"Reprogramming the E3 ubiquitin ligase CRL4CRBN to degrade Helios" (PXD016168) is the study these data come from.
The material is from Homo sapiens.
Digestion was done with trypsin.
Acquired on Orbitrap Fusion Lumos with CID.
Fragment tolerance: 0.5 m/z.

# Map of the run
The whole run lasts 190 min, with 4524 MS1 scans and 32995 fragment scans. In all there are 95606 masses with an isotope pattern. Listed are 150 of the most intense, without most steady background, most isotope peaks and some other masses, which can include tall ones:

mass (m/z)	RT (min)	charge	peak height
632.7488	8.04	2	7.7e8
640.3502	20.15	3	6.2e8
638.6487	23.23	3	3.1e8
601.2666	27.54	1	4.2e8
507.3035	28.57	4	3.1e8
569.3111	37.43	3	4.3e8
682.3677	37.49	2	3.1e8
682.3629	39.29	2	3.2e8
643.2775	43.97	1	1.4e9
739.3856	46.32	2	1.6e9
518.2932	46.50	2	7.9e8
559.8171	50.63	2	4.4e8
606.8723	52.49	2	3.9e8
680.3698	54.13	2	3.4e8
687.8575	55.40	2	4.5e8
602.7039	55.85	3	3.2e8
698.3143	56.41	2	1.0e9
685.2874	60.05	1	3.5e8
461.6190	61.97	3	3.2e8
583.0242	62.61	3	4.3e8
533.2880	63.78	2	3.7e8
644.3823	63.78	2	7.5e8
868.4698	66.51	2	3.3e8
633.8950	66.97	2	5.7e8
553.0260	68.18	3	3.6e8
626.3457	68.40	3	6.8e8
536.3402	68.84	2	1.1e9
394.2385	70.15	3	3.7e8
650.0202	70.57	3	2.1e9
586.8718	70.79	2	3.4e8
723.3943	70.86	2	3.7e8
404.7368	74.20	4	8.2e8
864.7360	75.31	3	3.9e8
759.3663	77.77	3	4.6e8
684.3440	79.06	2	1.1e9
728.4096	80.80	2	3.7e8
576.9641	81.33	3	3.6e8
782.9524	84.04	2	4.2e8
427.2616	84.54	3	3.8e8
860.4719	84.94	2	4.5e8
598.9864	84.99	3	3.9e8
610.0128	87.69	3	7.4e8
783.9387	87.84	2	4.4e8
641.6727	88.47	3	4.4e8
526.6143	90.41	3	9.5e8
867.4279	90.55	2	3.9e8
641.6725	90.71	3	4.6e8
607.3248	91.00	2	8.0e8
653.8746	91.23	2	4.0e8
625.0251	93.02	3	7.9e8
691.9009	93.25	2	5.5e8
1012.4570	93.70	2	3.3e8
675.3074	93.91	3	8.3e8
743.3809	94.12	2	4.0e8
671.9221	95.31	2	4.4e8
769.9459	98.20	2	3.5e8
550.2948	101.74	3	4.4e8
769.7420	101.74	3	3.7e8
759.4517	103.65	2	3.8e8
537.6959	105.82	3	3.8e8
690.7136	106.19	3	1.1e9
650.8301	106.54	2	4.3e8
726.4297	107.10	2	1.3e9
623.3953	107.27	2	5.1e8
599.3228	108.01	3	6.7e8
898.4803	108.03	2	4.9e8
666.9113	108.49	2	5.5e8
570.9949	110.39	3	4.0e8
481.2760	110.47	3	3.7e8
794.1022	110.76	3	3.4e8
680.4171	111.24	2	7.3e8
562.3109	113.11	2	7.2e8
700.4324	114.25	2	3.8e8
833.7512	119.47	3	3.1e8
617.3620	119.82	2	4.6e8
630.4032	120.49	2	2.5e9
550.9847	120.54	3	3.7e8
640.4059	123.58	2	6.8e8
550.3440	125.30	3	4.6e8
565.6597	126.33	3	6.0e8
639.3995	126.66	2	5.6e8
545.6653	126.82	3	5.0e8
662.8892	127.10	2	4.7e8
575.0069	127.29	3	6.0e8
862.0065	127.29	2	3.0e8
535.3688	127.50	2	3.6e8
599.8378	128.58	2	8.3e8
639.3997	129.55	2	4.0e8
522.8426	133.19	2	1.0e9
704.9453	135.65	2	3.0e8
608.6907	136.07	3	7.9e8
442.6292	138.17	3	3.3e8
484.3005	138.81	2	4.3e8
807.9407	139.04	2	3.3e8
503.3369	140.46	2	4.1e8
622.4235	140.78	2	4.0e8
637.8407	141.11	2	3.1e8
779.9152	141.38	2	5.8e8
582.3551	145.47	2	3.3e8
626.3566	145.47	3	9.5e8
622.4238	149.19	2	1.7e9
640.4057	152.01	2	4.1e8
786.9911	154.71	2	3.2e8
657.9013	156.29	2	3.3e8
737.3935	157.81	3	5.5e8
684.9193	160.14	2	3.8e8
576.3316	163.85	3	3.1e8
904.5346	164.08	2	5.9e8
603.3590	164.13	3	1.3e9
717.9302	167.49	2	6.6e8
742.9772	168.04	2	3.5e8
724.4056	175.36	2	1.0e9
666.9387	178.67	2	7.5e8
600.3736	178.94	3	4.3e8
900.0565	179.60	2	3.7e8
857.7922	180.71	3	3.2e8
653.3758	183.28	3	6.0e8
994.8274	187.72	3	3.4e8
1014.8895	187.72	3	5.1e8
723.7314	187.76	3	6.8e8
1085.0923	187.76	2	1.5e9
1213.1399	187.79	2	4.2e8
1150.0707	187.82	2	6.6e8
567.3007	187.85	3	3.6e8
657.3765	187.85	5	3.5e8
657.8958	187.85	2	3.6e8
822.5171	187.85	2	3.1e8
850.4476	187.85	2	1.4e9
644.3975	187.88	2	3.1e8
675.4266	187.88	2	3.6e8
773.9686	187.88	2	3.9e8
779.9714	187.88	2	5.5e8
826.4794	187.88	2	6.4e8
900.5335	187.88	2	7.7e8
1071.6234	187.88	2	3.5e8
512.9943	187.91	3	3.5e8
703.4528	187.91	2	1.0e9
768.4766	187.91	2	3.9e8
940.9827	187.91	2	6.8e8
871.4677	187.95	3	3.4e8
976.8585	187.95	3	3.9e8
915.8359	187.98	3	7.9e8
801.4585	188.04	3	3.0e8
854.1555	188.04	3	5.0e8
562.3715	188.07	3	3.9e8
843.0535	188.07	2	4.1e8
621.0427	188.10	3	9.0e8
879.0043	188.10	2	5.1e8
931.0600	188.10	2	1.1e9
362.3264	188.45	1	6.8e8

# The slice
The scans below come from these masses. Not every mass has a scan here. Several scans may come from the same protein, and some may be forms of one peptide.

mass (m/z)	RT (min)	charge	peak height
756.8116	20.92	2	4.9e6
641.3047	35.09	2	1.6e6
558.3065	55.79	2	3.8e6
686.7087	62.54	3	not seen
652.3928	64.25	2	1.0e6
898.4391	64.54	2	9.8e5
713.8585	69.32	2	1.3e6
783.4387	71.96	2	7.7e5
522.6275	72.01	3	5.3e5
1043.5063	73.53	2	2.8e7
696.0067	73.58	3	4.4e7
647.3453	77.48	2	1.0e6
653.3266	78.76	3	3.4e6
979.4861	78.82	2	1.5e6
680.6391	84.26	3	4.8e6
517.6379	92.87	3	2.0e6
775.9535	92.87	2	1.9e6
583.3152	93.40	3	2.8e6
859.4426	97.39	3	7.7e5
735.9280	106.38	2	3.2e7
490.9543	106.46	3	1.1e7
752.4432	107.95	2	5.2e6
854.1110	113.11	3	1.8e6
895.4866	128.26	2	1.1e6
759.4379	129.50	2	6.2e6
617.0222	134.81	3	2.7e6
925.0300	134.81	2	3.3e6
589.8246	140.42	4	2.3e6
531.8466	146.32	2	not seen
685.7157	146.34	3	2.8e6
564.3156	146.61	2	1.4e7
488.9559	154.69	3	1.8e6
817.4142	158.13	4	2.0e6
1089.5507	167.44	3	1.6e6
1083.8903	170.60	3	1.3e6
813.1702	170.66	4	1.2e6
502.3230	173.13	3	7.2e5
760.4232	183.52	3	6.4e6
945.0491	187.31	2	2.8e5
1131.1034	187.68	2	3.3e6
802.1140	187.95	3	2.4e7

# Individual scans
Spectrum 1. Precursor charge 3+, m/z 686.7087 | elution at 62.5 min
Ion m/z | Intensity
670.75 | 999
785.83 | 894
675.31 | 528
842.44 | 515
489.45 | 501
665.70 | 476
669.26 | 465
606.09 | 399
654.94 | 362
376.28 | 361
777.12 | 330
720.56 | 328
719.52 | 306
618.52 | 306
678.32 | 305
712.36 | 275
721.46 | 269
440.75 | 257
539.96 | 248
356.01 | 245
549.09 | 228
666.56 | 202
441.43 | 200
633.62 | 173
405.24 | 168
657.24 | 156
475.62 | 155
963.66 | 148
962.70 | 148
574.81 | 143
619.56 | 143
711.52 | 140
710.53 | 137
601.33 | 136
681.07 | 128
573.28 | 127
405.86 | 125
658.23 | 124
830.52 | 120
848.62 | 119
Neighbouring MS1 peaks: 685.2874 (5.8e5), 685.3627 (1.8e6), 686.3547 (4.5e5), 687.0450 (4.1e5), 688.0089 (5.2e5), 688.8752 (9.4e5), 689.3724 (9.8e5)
Best hit: (+229.16)-ELTHVASENETELK(+229.16) (confidence 0.99)
What each peak is:
376.28  y1
489.45  y2
618.52  y3
719.52  y4
848.62  y5
962.70  y6
675.31  y10++
573.28  b3
710.53  b4
356.01  b4++
405.24  b5++
440.75  b6++
549.09  b8++
606.09  b9++
670.75  b10++
785.83  b12++
830.52  y5-H2O
475.62  b7-H2O++
539.96  b8-H2O++
681.07  parent-H2O+++
619.56  y3 13C

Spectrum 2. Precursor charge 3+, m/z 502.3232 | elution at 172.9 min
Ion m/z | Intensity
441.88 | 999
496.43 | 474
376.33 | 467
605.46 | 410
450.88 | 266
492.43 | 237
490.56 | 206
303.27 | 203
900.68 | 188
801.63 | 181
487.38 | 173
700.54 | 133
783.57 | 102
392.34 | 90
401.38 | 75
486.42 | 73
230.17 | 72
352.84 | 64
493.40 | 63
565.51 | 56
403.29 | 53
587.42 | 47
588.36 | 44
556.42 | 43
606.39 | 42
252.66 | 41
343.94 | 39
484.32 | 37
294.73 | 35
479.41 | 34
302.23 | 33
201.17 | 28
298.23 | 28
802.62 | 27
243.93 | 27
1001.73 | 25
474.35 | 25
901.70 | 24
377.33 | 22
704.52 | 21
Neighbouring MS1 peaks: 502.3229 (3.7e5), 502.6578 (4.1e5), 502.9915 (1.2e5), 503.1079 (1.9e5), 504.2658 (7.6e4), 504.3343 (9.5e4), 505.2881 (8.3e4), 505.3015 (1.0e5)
Best hit: (+229.16)-LMILTVTQK(+229.16) (confidence 0.99)
What each peak is:
376.33  y1
605.46  y3
303.27  y3++
704.52  y4
352.84  y4++
403.29  y5++
474.35  b2
700.54  b4
801.63  b5
401.38  b5++
900.68  b6
1001.73  b7
565.51  b8++
486.42  y2-H2O
487.38  y2-NH3
343.94  y4-H2O++
783.57  b5-H2O
392.34  b5-H2O++
441.88  b6-H2O++
492.43  b7-H2O++
556.42  b8-H2O++
450.88  b6++ or y6-H2O++
496.43  parent-H2O+++
377.33  y1 13C
606.39  y3 13C
802.62  b5 13C
901.70  b6 13C

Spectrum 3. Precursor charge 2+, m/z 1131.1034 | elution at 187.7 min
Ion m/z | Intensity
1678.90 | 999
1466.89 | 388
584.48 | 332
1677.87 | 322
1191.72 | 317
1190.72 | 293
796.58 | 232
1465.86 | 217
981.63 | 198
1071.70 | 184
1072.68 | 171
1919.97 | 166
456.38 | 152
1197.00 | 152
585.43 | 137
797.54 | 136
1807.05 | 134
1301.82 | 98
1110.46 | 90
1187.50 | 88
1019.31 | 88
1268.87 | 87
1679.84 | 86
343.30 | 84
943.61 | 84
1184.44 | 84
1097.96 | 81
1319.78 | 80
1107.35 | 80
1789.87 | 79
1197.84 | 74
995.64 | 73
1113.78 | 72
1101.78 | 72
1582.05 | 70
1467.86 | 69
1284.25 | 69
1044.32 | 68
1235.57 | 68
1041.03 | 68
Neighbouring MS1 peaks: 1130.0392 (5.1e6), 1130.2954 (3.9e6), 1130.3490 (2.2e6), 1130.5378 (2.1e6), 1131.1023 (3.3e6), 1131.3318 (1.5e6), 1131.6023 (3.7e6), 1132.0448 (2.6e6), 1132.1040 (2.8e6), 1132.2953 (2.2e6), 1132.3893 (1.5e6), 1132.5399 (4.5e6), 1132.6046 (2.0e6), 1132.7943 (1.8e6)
Best hit: (+229.16)-LLQPDFQPVC(+57.02)ASQLYPR (confidence 0.90)
What each peak is:
1190.72  y10
1465.86  y12
1677.87  y14
343.30  b1
456.38  b2
584.48  b3
796.58  b5
943.61  b6
1071.70  b7
585.43  b3 13C
797.54  b5 13C

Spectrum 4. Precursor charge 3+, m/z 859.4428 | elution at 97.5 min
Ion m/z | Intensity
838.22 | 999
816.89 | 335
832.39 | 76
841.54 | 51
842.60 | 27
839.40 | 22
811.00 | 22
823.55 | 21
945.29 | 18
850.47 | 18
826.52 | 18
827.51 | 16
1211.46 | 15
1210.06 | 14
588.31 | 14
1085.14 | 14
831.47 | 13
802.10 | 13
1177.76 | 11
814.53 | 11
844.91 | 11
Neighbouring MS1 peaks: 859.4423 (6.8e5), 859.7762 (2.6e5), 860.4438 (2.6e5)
Best hit: (+229.16)-NTM(+15.99)YM(+15.99)QNTVSLEEELRK(+229.16) (confidence 0.60)
What each peak is:
838.22  y12++

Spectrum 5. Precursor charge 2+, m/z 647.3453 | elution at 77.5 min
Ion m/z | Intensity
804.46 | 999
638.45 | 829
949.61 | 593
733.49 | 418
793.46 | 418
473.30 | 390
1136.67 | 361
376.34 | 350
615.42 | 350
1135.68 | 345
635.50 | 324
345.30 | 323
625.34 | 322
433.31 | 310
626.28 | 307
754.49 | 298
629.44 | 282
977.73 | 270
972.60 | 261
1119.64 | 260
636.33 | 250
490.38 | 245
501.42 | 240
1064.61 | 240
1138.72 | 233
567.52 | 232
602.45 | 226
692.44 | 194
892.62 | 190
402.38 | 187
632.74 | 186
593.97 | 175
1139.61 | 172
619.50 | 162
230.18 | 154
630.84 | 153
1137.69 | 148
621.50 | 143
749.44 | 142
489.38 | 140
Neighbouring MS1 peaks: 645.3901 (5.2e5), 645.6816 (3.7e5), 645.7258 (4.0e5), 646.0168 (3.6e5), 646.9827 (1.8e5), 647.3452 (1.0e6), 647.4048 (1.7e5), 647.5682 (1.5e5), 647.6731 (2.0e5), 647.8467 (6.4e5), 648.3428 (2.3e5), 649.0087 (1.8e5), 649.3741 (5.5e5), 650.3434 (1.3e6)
Best hit: (+229.16)-DGVTMAPAFR (confidence 0.99)
What each peak is:
490.38  y4
692.44  y6
793.46  y7
892.62  y8
949.61  y9
345.30  b1
402.38  b2
501.42  b3
602.45  b4
733.49  b5
804.46  b6
972.60  b8
1119.64  b9
376.34  y3-NH3
473.30  a3
638.45  parent-H2O++

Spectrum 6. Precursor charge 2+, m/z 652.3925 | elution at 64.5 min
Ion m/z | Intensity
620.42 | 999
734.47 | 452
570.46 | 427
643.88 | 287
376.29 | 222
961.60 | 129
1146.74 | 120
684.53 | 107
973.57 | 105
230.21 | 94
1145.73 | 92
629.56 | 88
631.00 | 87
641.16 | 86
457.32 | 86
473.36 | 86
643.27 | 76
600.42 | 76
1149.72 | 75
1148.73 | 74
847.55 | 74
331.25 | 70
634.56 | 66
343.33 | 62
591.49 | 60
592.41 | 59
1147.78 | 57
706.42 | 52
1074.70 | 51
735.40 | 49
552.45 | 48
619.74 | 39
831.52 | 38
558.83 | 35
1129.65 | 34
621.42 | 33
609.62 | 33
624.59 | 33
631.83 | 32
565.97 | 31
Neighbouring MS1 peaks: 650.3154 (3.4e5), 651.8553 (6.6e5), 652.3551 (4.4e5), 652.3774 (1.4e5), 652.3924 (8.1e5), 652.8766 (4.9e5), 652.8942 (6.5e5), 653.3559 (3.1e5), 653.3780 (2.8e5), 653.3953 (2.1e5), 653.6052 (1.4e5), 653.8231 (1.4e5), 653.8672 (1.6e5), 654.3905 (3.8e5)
Best hit: (+229.16)-LNYNPPK(+229.16) (confidence 0.99)
What each peak is:
376.29  y1
473.36  y2
570.46  y3
684.53  y4
847.55  y5
961.60  y6
343.33  b1
457.32  b2
620.42  b3
734.47  b4
831.52  b5
552.45  y3-H2O
706.42  a4
621.42  b3 13C
735.40  b4 13C

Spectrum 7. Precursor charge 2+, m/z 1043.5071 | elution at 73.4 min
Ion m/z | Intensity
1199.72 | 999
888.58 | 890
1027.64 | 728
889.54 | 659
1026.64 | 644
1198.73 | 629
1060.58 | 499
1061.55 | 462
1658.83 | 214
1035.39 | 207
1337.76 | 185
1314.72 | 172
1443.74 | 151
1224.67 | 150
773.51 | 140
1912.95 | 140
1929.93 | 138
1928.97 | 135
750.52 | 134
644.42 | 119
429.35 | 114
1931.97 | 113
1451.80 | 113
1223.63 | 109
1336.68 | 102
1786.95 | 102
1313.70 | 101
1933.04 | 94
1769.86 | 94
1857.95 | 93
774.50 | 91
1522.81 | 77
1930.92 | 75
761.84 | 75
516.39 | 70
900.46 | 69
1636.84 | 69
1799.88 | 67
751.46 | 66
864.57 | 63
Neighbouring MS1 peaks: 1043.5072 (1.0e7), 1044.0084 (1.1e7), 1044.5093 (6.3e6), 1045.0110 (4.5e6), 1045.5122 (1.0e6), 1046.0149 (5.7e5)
Best hit: (+229.16)-AQSQEDGDYINANYIR (confidence 0.99)
What each peak is:
750.52  y6
1026.64  y8
1198.73  y10
1313.70  y11
429.35  b2
516.39  b3
644.42  b4
773.51  b5
888.58  b6
1060.58  b8
1223.63  b9
1336.68  b10
1035.39  parent-NH3++
751.46  y6 13C
774.50  b5 13C

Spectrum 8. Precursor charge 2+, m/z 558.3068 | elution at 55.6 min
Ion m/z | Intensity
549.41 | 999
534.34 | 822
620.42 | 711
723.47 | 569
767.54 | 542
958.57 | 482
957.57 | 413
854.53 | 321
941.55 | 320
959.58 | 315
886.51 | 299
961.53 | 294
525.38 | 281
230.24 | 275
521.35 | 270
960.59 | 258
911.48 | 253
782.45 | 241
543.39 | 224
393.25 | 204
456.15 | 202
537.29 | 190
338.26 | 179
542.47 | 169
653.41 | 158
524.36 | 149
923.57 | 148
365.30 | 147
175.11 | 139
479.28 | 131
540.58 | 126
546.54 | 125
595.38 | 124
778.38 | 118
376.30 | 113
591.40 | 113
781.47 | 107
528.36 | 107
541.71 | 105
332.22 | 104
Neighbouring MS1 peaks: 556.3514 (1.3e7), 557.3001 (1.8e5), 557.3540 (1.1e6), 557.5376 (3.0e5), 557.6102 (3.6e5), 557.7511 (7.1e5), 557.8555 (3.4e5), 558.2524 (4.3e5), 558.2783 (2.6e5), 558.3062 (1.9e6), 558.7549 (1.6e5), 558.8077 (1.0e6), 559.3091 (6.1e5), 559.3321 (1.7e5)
Best hit: (+229.16)-YGAVFSSR (confidence 0.99)
What each peak is:
175.11  y1
595.38  y5
723.47  y7
393.25  b1
521.35  b3
620.42  b4
767.54  b5
854.53  b6
941.55  b7
332.22  y3-NH3
479.28  y4-NH3
923.57  b7-H2O
365.30  a1
549.41  parent-H2O++

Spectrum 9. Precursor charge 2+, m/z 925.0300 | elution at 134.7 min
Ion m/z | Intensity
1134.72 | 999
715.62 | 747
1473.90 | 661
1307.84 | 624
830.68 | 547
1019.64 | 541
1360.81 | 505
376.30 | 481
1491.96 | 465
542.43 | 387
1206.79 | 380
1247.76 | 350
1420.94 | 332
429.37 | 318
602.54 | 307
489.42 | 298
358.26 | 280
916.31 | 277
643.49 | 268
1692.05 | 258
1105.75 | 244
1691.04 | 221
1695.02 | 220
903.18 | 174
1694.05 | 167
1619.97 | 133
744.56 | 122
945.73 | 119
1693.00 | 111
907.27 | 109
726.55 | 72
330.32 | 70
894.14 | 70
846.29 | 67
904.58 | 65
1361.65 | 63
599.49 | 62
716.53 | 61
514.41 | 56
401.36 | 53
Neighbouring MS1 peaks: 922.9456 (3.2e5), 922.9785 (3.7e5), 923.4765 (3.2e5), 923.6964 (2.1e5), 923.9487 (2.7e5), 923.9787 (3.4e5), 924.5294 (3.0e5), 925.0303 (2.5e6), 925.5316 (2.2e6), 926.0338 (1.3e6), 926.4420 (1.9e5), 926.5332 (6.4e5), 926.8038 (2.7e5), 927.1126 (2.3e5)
Best hit: (+229.16)-QALTTC(+57.02)DDILIK(+229.16) (confidence 0.99)
What each peak is:
376.30  y1
489.42  y2
602.54  y3
715.62  y4
830.68  y5
945.73  y6
1105.75  y7
1206.79  y8
1307.84  y9
1420.94  y10
1491.96  y11
358.26  b1
429.37  b2
542.43  b3
643.49  b4
744.56  b5
904.58  b6
1019.64  b7
1134.72  b8
1247.76  b9
1360.81  b10
1473.90  b11
726.55  b5-H2O
330.32  a1
401.36  a2
514.41  a3
916.31  parent-H2O++
1361.65  b10 13C

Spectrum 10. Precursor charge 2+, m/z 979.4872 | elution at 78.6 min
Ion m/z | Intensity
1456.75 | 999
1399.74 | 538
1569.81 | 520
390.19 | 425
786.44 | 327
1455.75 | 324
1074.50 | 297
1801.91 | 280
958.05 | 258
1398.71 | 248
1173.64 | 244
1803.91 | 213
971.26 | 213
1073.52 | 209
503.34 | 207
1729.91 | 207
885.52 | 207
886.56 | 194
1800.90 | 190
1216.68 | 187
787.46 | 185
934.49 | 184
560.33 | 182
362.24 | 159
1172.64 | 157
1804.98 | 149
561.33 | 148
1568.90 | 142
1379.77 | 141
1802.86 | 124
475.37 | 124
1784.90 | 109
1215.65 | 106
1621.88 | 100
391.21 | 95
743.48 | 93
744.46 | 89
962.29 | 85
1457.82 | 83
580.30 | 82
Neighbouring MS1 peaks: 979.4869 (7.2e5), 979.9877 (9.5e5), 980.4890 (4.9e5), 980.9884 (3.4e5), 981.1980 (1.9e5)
Best hit: (+229.16)-C(+57.02)LGPEVTTQYGGQYR (confidence 0.99)
What each peak is:
580.30  y5
743.48  y6
1073.52  y9
1172.64  y10
1398.71  y12
1455.75  y13
1568.90  y14
390.19  b1
503.34  b2
560.33  b3
786.44  b5
885.52  b6
1215.65  b9
362.24  a1
475.37  a2
391.21  b1 13C
787.46  b5 13C

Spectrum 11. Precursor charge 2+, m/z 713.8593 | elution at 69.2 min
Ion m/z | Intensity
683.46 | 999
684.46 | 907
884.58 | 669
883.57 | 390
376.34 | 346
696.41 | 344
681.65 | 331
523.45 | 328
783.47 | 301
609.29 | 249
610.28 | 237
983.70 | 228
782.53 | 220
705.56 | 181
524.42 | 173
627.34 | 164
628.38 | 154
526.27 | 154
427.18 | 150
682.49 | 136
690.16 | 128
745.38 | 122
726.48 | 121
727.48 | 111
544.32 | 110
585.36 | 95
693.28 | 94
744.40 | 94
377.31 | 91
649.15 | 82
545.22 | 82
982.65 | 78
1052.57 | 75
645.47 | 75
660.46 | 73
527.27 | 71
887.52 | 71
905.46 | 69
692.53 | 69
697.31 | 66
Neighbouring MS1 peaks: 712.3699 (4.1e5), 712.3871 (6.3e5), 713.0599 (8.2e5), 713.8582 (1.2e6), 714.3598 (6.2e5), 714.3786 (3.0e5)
Best hit: EEGEVTVC(+57.02)FK(+229.16) (confidence 0.99)
What each peak is:
376.34  y1
523.45  y2
683.46  y3
782.53  y4
883.57  y5
982.65  y6
544.32  b5
645.47  b6
744.40  b7
427.18  b4-H2O
526.27  b5-H2O
627.34  b6-H2O
726.48  b7-H2O
377.31  y1 13C
527.27  b5-H2O 13C

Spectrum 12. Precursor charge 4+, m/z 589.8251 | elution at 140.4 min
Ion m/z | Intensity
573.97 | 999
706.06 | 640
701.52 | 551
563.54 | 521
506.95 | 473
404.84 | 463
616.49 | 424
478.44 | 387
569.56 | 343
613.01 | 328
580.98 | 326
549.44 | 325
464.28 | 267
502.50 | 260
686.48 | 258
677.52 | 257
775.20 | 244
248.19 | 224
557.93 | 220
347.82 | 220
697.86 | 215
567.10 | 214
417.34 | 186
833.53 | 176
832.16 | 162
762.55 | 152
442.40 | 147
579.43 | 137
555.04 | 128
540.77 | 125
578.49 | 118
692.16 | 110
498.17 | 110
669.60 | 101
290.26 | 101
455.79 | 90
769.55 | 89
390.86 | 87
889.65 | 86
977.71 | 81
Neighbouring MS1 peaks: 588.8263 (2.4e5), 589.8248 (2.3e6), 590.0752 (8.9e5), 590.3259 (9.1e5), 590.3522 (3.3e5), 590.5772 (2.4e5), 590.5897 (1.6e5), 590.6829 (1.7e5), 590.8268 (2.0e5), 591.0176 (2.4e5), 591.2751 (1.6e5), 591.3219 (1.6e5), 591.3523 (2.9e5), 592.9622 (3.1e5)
Best hit: not identified

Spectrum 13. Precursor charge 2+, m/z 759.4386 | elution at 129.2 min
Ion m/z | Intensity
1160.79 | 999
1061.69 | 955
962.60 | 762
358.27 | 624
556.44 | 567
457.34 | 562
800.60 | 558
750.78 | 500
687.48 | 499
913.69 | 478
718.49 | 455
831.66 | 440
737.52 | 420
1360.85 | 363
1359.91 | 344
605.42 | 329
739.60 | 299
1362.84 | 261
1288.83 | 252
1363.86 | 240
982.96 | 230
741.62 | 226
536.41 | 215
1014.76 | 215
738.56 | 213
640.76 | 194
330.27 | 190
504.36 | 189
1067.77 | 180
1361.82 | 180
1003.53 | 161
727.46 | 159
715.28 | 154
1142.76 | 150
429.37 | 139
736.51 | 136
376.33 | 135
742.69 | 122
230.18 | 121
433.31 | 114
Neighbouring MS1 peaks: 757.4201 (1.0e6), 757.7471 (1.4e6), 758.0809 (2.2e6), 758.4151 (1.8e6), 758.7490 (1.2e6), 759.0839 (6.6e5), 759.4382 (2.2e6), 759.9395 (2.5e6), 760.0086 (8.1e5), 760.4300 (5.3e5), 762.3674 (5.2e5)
Best hit: (+229.16)-QVVMLLTAGSGGR (confidence 0.99)
What each peak is:
376.33  y4
433.31  y5
504.36  y6
605.42  y7
718.49  y8
831.66  y9
962.60  y10
1061.69  y11
1160.79  y12
358.27  b1
457.34  b2
556.44  b3
687.48  b4
800.60  b5
913.69  b6
1014.76  b7
1142.76  b9
1067.77  b8-H2O
330.27  a1
429.37  a2
750.78  parent-H2O++

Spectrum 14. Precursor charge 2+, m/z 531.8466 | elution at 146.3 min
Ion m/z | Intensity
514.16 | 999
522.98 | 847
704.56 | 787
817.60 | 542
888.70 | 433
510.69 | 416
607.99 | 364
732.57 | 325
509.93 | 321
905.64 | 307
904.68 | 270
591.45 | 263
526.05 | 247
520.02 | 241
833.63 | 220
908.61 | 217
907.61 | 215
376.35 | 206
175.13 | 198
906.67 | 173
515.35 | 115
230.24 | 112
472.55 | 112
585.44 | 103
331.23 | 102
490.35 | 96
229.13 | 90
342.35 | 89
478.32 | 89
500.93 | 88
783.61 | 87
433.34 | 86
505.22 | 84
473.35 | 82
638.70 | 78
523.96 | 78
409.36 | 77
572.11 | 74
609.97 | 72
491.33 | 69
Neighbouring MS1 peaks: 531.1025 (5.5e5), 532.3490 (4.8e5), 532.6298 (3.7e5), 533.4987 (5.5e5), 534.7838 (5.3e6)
Best hit: (+229.16)-TFLLLAR (confidence 0.99)
What each peak is:
175.13  y1
585.44  y5
732.57  y6
331.23  b1
478.32  b2
591.45  b3
704.56  b4
817.60  b5
888.70  b6
229.13  y2-NH3
342.35  y3-NH3
522.98  parent-H2O++

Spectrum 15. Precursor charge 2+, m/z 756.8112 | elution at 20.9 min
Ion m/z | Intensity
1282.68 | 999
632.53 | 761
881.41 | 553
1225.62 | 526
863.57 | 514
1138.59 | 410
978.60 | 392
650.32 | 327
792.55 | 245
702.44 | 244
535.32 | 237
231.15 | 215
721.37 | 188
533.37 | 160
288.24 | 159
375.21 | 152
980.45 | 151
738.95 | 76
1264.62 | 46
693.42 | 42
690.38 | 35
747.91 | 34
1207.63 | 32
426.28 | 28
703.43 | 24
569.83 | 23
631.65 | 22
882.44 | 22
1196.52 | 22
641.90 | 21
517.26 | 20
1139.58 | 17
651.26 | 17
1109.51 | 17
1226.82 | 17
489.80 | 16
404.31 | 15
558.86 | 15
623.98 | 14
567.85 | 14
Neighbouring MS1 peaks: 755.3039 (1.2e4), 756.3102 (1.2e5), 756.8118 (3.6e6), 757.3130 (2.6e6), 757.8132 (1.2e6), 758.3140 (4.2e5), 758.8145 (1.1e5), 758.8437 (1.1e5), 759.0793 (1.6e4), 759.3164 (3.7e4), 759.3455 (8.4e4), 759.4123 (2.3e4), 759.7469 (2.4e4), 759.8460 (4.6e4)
Best hit: (+229.16)-SSEVC(+57.02)ADC(+57.02)SGPD (confidence 0.99)
What each peak is:
231.15  y2
288.24  y3
375.21  y4
535.32  y5
650.32  y6
721.37  y7
881.41  y8
980.45  y9
1109.51  y10
1196.52  y11
404.31  b2
533.37  b3
632.53  b4
792.55  b5
863.57  b6
978.60  b7
1138.59  b8
1225.62  b9
1282.68  b10
517.26  y5-H2O
1207.63  b9-H2O
1264.62  b10-H2O
747.91  parent-H2O++
651.26  y6 13C
882.44  y8 13C
1139.58  b8 13C
1226.82  b9 13C

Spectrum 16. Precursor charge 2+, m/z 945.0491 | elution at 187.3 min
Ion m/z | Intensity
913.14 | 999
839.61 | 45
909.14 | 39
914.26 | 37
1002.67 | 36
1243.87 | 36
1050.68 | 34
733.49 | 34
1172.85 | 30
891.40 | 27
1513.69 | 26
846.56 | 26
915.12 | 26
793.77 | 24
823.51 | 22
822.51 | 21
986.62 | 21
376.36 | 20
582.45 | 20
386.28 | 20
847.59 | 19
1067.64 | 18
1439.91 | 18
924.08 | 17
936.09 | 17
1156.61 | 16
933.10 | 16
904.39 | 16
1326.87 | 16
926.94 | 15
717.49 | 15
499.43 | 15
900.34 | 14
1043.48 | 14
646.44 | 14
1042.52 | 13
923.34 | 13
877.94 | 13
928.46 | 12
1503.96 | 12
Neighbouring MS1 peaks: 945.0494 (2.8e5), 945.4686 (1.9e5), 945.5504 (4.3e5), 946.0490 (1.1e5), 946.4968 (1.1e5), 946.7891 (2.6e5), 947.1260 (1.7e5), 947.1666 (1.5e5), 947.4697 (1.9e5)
Best hit: (+229.16)-GVLM(+15.99)AGLYPNLIQVR (confidence 0.90)
What each peak is:
839.61  y7
1002.67  y8
1172.85  y10
499.43  b3
646.44  b4
717.49  b5
1050.68  b8
822.51  y7-NH3

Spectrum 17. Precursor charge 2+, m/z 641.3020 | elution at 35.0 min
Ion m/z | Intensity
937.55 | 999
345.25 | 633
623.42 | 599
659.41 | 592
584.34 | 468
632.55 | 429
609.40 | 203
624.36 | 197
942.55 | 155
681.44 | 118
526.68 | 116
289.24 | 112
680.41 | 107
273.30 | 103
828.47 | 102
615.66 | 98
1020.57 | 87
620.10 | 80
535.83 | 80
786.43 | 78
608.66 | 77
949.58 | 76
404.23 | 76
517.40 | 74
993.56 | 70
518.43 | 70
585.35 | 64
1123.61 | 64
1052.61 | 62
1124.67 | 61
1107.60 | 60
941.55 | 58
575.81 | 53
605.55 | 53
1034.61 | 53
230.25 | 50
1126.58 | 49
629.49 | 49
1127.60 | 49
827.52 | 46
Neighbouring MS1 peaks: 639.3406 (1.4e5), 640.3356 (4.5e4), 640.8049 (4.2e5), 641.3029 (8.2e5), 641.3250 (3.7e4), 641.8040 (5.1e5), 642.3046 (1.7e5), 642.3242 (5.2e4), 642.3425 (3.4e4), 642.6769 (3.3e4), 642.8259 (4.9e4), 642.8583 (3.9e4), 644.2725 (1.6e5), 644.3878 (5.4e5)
Best hit: (+229.16)-N(+0.98)YDYYASR (confidence 0.99)
What each peak is:
659.41  y5
937.55  y7
345.25  b1
623.42  b3
786.43  b4
949.58  b5
1020.57  b6
1107.60  b7
632.55  parent-H2O++
624.36  b3 13C

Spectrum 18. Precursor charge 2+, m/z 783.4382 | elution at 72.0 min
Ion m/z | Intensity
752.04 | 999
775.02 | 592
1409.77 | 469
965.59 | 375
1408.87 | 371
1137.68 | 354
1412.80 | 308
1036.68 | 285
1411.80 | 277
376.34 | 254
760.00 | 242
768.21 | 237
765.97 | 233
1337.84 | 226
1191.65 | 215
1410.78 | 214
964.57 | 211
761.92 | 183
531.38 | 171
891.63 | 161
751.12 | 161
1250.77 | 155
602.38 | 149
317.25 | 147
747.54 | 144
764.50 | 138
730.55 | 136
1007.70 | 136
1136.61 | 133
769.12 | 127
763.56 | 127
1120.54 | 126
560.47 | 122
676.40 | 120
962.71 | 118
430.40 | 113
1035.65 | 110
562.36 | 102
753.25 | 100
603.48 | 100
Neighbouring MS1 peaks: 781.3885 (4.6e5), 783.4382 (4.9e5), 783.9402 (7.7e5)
Best hit: (+229.16)-SLTAGGSGGSWK(+229.16) (confidence 0.99)
What each peak is:
376.34  y1
562.36  y2
763.56  y5
964.57  y8
1035.65  y9
1136.61  y10
317.25  b1
430.40  b2
531.38  b3
602.38  b4

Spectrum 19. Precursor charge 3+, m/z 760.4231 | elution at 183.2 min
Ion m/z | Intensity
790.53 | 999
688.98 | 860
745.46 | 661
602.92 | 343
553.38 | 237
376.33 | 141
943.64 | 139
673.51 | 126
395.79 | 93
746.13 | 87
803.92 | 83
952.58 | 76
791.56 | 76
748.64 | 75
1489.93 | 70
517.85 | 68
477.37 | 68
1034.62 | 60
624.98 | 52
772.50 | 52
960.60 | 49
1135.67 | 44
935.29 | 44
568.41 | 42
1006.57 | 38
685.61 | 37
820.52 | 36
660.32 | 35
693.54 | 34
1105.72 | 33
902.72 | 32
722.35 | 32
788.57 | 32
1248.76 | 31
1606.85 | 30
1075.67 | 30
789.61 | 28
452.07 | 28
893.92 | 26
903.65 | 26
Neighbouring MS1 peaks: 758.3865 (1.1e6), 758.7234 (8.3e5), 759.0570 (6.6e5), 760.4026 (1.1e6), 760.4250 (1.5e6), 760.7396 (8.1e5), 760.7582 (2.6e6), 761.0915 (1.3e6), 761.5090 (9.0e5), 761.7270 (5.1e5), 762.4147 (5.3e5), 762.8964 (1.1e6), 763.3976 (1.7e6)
Best hit: (+229.16)-INSYVEVAVDGLPSETK(+229.16) (confidence 0.99)
What each peak is:
376.33  y1
477.37  y2
693.54  y4
790.53  y5
395.79  y5++
960.60  y7
1075.67  y8
1034.62  b7
517.85  b7++
1105.72  b8
553.38  b8++
602.92  b9++
660.32  b10++
688.98  b11++
1489.93  b12
745.46  b12++
952.58  b16++
772.50  y5-H2O
788.57  b5-H2O
943.64  b16-H2O++ or y7-NH3
791.56  y5 13C

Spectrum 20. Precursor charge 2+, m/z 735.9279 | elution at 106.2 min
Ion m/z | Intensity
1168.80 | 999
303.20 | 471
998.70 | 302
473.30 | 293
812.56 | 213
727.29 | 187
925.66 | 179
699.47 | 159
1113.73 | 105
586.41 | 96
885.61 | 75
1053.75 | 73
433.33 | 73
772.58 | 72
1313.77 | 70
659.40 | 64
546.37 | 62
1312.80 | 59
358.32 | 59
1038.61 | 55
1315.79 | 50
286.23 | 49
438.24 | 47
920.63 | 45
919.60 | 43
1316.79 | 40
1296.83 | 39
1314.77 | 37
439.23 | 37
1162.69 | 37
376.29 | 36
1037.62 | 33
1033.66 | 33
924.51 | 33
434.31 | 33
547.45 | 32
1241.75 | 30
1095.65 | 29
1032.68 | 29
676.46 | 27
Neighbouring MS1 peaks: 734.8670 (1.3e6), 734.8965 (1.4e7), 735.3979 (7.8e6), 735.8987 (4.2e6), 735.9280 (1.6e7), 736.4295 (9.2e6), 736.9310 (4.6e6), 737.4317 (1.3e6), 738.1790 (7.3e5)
Best hit: (+229.16)-QDLLLLQDQR (confidence 0.99)
What each peak is:
303.20  y2
546.37  y4
659.40  y5
772.58  y6
885.61  y7
998.70  y8
1113.73  y9
358.32  b1
473.30  b2
586.41  b3
699.47  b4
812.56  b5
925.66  b6
1053.75  b7
1168.80  b8
1296.83  b9
286.23  y2-NH3
1095.65  y9-H2O
727.29  parent-H2O++

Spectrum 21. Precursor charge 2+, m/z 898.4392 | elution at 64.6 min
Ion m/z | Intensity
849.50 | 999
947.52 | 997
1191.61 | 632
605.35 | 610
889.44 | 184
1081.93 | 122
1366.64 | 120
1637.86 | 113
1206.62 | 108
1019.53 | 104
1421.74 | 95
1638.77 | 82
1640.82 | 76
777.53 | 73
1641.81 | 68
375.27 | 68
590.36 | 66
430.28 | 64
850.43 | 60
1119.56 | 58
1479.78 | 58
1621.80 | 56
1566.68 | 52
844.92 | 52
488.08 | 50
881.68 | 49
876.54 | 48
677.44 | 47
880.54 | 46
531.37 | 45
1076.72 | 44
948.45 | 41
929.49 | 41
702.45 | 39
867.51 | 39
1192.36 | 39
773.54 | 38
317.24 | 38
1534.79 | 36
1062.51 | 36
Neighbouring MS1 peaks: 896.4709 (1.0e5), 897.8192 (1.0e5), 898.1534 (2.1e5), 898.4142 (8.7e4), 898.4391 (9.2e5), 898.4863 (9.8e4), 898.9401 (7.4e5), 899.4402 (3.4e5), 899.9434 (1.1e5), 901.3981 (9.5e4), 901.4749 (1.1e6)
Best hit: (+229.16)-SLC(+57.02)SGDGLGDTEISR (confidence 0.99)
What each peak is:
375.27  y3
605.35  y5
777.53  y7
947.52  y9
1062.51  y10
1119.56  y11
1206.62  y12
1366.64  y13
1479.78  y14
317.24  b1
430.28  b2
590.36  b3
677.44  b4
849.50  b6
1019.53  b8
1076.72  b9
1191.61  b10
1421.74  b12
1534.79  b13
1621.80  b14
702.45  y6-H2O
929.49  y9-H2O
889.44  parent-H2O++
850.43  b6 13C
948.45  y9 13C

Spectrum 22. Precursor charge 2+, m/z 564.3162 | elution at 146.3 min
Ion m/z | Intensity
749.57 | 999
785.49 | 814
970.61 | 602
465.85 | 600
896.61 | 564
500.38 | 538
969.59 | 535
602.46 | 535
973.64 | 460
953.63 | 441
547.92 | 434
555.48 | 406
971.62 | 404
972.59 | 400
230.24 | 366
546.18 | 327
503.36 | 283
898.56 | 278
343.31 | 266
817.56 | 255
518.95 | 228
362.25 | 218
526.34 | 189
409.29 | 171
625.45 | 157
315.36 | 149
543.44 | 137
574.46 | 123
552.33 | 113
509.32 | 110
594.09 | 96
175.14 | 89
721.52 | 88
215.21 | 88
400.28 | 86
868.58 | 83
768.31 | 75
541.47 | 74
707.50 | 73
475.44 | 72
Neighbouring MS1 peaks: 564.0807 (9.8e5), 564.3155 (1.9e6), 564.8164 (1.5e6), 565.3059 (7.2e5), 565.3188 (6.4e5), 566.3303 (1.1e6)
Best hit: (+229.16)-LC(+57.02)VFFGR (confidence 0.99)
What each peak is:
175.14  y1
526.34  y4
625.45  y5
785.49  y6
343.31  b1
503.36  b2
602.46  b3
749.57  b4
896.61  b5
953.63  b6
215.21  y2-NH3
362.25  y3-NH3
509.32  y4-NH3
768.31  y6-NH3
315.36  a1
475.44  a2
574.46  a3
721.52  a4
868.58  a5
555.48  parent-H2O++

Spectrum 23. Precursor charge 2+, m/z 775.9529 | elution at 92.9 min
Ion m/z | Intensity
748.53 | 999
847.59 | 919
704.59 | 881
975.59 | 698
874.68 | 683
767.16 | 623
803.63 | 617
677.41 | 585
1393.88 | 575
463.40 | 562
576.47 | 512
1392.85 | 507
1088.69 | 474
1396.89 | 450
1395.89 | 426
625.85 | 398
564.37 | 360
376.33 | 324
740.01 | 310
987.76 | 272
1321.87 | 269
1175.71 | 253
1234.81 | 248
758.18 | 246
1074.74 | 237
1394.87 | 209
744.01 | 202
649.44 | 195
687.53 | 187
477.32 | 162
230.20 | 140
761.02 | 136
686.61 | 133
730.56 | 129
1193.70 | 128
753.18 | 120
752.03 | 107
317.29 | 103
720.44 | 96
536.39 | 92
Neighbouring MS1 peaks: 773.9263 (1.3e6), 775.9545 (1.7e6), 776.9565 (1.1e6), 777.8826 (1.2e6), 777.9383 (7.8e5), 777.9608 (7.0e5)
Best hit: (+229.16)-SC(+57.02)SLAVQLSK(+229.16) (confidence 0.99)
What each peak is:
376.33  y1
463.40  y2
576.47  y3
704.59  y4
803.63  y5
874.68  y6
987.76  y7
1074.74  y8
1234.81  y9
317.29  b1
477.32  b2
564.37  b3
677.41  b4
748.53  b5
847.59  b6
975.59  b7
1088.69  b8
1175.71  b9
686.61  y4-H2O
687.53  y4-NH3
730.56  b5-H2O
536.39  a3
649.44  a4
720.44  a5
767.16  parent-H2O++

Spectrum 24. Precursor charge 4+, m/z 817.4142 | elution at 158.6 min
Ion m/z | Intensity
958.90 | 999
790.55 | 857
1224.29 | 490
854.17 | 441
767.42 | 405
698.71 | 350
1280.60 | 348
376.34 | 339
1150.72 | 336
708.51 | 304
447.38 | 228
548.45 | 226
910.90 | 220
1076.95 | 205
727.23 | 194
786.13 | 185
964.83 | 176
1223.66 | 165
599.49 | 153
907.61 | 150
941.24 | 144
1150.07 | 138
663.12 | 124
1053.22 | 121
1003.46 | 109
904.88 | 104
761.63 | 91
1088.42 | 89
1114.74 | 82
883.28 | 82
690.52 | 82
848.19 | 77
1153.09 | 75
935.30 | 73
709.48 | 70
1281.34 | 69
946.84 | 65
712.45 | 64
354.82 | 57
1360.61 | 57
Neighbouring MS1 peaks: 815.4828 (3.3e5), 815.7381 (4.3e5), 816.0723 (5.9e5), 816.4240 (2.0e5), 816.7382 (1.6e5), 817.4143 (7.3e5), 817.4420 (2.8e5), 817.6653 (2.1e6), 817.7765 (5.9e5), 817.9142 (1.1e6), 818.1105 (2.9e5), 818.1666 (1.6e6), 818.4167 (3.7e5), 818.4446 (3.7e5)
Best hit: (+229.16)-HTGPGILSM(+15.99)AN(+0.98)AGPNTNGSQFFIC(+57.02)TAK(+229.16) (confidence 0.45) or (+229.16)-HTGPGILSM(+15.99)ANAGPNTN(+0.98)GSQFFIC(+57.02)TAK(+229.16) (confidence 0.25) or (+229.16)-HTGPGILSM(+15.99)ANAGPN(+0.98)TNGSQFFIC(+57.02)TAK(+229.16) (confidence 0.05)
These differ only in where the modification sits.
What each peak is (best match):
376.34  y1
447.38  y2
548.45  y3
708.51  y4
354.82  y4++
907.61  y14++
698.71  b12++
727.23  b13++
883.28  b16++
1076.95  b20++
1150.07  b21++
1223.66  b22++
1280.60  b23++
1360.61  b24++
690.52  y4-H2O
1003.46  b19-H2O++
709.48  y4 13C

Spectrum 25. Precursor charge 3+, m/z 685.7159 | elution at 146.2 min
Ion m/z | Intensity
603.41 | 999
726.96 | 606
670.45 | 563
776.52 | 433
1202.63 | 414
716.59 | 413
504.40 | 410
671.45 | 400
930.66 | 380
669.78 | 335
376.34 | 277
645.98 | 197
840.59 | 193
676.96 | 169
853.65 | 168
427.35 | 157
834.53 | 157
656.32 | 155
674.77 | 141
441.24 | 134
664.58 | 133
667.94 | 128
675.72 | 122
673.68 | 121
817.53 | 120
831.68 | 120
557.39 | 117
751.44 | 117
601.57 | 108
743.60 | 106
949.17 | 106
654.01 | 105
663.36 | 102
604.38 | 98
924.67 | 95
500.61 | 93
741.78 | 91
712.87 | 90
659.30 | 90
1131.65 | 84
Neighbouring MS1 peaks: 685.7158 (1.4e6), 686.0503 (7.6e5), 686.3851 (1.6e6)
Best hit: (+229.16)-YYDYPSIAHLVQK(+229.16) (confidence 0.99)
What each peak is:
376.34  y1
504.40  y2
603.41  y3
716.59  y4
853.65  y5
427.35  y5++
924.67  y6
834.53  b4
1131.65  b7
1202.63  b8
670.45  b9++
726.96  b10++
776.52  b11++
840.59  b12++
557.39  b7-H2O++
831.68  b12-H2O++
604.38  y3 13C

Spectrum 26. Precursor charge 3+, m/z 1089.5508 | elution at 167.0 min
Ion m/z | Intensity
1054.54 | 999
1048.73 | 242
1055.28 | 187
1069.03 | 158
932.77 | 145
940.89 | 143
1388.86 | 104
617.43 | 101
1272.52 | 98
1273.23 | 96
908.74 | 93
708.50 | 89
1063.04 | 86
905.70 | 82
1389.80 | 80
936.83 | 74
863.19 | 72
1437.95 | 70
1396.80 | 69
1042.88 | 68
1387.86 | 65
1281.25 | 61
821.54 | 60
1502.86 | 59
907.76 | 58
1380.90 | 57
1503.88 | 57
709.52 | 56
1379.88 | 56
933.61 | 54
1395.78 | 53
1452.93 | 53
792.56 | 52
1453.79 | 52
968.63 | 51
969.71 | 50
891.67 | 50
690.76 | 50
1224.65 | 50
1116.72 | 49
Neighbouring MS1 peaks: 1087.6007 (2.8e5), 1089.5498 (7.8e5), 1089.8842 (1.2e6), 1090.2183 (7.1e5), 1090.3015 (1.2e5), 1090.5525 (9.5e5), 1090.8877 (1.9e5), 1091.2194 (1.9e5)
Best hit: (+229.16)-HTGPGILSM(+15.99)ANAGPNTN(+0.98)GSQFFIC(+57.02)TAK(+229.16) (confidence 0.80)
What each peak is:
708.50  y4
821.54  y5
968.63  y6
1387.86  y10
1502.86  y11
936.83  y15++
792.56  b6
905.70  b7
1395.78  b12
1452.93  b13
940.89  b17++
1453.79  b13 13C
1503.88  y11 13C

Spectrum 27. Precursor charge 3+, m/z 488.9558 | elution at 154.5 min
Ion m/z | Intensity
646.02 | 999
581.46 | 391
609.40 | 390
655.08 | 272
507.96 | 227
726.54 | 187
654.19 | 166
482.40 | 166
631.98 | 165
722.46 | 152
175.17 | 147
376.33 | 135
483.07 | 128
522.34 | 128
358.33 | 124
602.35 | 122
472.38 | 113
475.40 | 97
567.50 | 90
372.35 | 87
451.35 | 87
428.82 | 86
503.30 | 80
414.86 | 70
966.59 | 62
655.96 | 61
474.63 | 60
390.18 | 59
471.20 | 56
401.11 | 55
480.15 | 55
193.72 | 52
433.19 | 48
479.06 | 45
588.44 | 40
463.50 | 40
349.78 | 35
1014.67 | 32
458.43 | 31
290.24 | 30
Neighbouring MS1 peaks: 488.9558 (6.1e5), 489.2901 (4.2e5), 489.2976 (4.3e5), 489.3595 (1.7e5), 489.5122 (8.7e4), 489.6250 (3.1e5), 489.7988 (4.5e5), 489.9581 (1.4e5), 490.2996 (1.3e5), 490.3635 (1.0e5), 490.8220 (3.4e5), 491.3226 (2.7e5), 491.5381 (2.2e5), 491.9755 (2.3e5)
Best hit: (+229.16)-RLPFLSAFER (confidence 0.99)
What each peak is:
175.17  y1
451.35  y3
522.34  y4
609.40  y5
722.46  y6
966.59  y8
193.72  b1++
372.35  b4++
428.82  b5++
472.38  b6++
1014.67  b7
507.96  b7++
581.46  b8++
646.02  b9++
482.40  b2-NH3
726.54  b4-NH3
463.50  b6-H2O++
358.33  a1
483.07  parent-H2O+++

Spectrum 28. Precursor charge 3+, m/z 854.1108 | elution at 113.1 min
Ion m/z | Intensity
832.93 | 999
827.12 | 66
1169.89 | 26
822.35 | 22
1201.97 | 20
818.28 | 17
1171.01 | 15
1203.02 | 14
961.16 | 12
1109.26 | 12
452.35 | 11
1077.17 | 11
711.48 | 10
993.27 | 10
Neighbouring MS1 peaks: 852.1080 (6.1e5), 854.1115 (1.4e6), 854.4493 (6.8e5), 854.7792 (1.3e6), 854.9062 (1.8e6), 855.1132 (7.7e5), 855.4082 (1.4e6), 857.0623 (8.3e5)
Best hit: (+229.16)-NTMYM(+15.99)QNTVSLEEELRK(+229.16) (confidence 0.45) or (+229.16)-NTM(+15.99)YMQNTVSLEEELRK(+229.16) (confidence 0.15)
These differ only in where the modification sits.
What each peak is (best match): no assignments

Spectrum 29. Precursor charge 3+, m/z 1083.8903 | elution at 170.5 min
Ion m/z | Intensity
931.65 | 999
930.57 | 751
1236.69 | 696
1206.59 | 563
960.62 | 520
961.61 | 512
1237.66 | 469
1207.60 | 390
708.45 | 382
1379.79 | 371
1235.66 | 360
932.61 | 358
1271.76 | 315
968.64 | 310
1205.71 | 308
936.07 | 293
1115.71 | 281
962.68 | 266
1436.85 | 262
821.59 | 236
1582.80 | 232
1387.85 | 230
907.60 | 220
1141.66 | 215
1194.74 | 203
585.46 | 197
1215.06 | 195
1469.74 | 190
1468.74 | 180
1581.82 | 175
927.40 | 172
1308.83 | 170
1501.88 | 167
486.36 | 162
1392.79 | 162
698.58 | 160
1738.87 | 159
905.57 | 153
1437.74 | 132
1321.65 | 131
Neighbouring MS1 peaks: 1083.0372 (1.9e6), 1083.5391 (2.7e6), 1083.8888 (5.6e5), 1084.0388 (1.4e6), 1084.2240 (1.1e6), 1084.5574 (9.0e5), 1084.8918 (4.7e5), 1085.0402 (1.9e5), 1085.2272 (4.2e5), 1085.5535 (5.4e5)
Best hit: (+229.16)-HTGPGILSMANAGPNTNGSQFFIC(+57.02)TAK(+229.16) (confidence 0.99)
What each peak is:
708.45  y4
821.59  y5
968.64  y6
1115.71  y7
1387.85  y10
1501.88  y11
907.60  y14++
936.07  y15++
905.57  b7
1194.74  b10
1308.83  b11
1379.79  b12
1436.85  b13
960.62  b18++
1141.66  b21++
1215.06  b22++
1271.76  b23++

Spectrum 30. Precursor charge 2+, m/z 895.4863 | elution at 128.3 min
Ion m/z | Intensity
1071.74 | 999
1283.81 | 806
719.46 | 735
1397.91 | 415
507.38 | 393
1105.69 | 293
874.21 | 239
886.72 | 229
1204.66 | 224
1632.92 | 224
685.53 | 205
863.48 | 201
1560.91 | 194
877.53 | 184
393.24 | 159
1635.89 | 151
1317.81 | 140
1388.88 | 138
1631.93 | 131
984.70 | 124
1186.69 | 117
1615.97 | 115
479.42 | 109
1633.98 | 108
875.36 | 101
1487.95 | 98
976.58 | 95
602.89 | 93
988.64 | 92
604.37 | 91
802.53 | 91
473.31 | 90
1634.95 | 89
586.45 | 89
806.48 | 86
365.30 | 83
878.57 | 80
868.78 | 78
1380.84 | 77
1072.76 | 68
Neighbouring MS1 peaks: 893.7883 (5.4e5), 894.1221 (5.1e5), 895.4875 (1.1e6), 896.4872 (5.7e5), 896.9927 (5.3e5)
Best hit: (+229.16)-YNPDSGLEVLAVQR (confidence 0.99)
What each peak is:
473.31  y4
685.53  y6
984.70  y9
1071.74  y10
1283.81  y12
1397.91  y13
393.24  b1
507.38  b2
604.37  b3
719.46  b4
806.48  b5
863.48  b6
976.58  b7
1105.69  b8
1204.66  b9
1317.81  b10
1388.88  b11
1487.95  b12
1615.97  b13
1380.84  y13-NH3
365.30  a1
479.42  a2
586.45  y5 or b3-H2O
1186.69  y11 or b9-H2O
886.72  parent-H2O++
1072.76  y10 13C

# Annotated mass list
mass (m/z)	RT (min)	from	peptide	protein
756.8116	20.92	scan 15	(+229.16)-SSEVC(+57.02)ADC(+57.02)SGPD	GIT2
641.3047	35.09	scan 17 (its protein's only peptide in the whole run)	(+229.16)-N(+0.98)YDYYASR	BPNT1 (rests on one peptide)
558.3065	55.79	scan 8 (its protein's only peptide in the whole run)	(+229.16)-YGAVFSSR	DDX11 (or a close relative) (rests on one peptide)
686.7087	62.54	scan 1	(+229.16)-ELTHVASENETELK(+229.16)	TANGO6
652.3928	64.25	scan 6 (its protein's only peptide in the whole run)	(+229.16)-LNYNPPK(+229.16)	GAN (rests on one peptide)
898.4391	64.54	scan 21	(+229.16)-SLC(+57.02)SGDGLGDTEISR	HAUS5
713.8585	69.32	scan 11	EEGEVTVC(+57.02)FK(+229.16)	DCTN4
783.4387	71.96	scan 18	(+229.16)-SLTAGGSGGSWK(+229.16)	APEH
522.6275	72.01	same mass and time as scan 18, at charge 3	(+229.16)-SLTAGGSGGSWK(+229.16)	APEH
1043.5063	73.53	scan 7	(+229.16)-AQSQEDGDYINANYIR	PTPN7
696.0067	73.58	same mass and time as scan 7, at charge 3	(+229.16)-AQSQEDGDYINANYIR	PTPN7
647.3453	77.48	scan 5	(+229.16)-DGVTMAPAFR	FSD1
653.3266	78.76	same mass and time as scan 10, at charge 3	(+229.16)-C(+57.02)LGPEVTTQYGGQYR	APEH
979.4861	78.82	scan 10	(+229.16)-C(+57.02)LGPEVTTQYGGQYR	APEH
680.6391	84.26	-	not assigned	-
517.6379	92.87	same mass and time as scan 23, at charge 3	(+229.16)-SC(+57.02)SLAVQLSK(+229.16)	GET3
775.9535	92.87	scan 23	(+229.16)-SC(+57.02)SLAVQLSK(+229.16)	GET3
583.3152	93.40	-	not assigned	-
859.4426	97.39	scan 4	(+229.16)-NTM(+15.99)YM(+15.99)QNTVSLEEELRK(+229.16) (uncertain)	HOOK3, if the peptide is right
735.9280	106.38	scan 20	(+229.16)-QDLLLLQDQR	HAUS5
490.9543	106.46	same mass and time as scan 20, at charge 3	(+229.16)-QDLLLLQDQR	HAUS5
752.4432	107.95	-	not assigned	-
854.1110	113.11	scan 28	(+229.16)-NTMYM(+15.99)QNTVSLEEELRK(+229.16) (only a guess)	HOOK3, if the peptide is right
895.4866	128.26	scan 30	(+229.16)-YNPDSGLEVLAVQR	DHX33
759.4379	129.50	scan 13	(+229.16)-QVVMLLTAGSGGR	DHX33
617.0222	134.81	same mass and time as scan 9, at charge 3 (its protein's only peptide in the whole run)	(+229.16)-QALTTC(+57.02)DDILIK(+229.16)	KIF20A (rests on one peptide)
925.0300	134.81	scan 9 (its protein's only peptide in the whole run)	(+229.16)-QALTTC(+57.02)DDILIK(+229.16)	KIF20A (rests on one peptide)
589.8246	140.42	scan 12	not assigned	-
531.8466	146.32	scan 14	(+229.16)-TFLLLAR	BRF1
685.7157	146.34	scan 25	(+229.16)-YYDYPSIAHLVQK(+229.16)	ITGB1
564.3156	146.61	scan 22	(+229.16)-LC(+57.02)VFFGR	PIK3R4
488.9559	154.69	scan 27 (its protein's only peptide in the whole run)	(+229.16)-RLPFLSAFER	ZBED1 (rests on one peptide)
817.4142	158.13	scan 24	(+229.16)-HTGPGILSM(+15.99)AN(+0.98)AGPNTNGSQFFIC(+57.02)TAK(+229.16) (only a guess)	PPIA, if the peptide is right
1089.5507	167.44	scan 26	(+229.16)-HTGPGILSM(+15.99)ANAGPNTN(+0.98)GSQFFIC(+57.02)TAK(+229.16) (uncertain)	PPIA, if the peptide is right
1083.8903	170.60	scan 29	(+229.16)-HTGPGILSMANAGPNTNGSQFFIC(+57.02)TAK(+229.16)	PPIA
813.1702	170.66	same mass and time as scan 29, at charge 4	(+229.16)-HTGPGILSMANAGPNTNGSQFFIC(+57.02)TAK(+229.16)	PPIA
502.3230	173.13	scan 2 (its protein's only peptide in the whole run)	(+229.16)-LMILTVTQK(+229.16)	MMADHC (rests on one peptide)
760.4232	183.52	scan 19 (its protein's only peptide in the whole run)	(+229.16)-INSYVEVAVDGLPSETK(+229.16)	WWP2 (rests on one peptide)
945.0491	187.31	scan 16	(+229.16)-GVLM(+15.99)AGLYPNLIQVR	DHX30
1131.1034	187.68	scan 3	(+229.16)-LLQPDFQPVC(+57.02)ASQLYPR	DCTN4
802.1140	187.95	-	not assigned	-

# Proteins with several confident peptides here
- Scans 3 and 11: 2 peptides of Dynactin subunit 4 (DCTN4, Q9UJW0). These scans cover residues 249-265 and 411-420 of its 460 residues.
- Scans 10 and 18: 2 peptides of Acylamino-acid-releasing enzyme (APEH, P13798). These scans cover residues 30-44 and 400-411 of its 732 residues.
- Scans 13 and 30: 2 peptides of ATP-dependent RNA helicase DHX33 (DHX33, Q9H6R0). These scans cover residues 31-43 and 380-393 of its 707 residues.
- Scans 20 and 21: 2 peptides of HAUS augmin-like complex subunit 5 (HAUS5, O94927). These scans cover residues 260-274 and 520-529 of its 633 residues.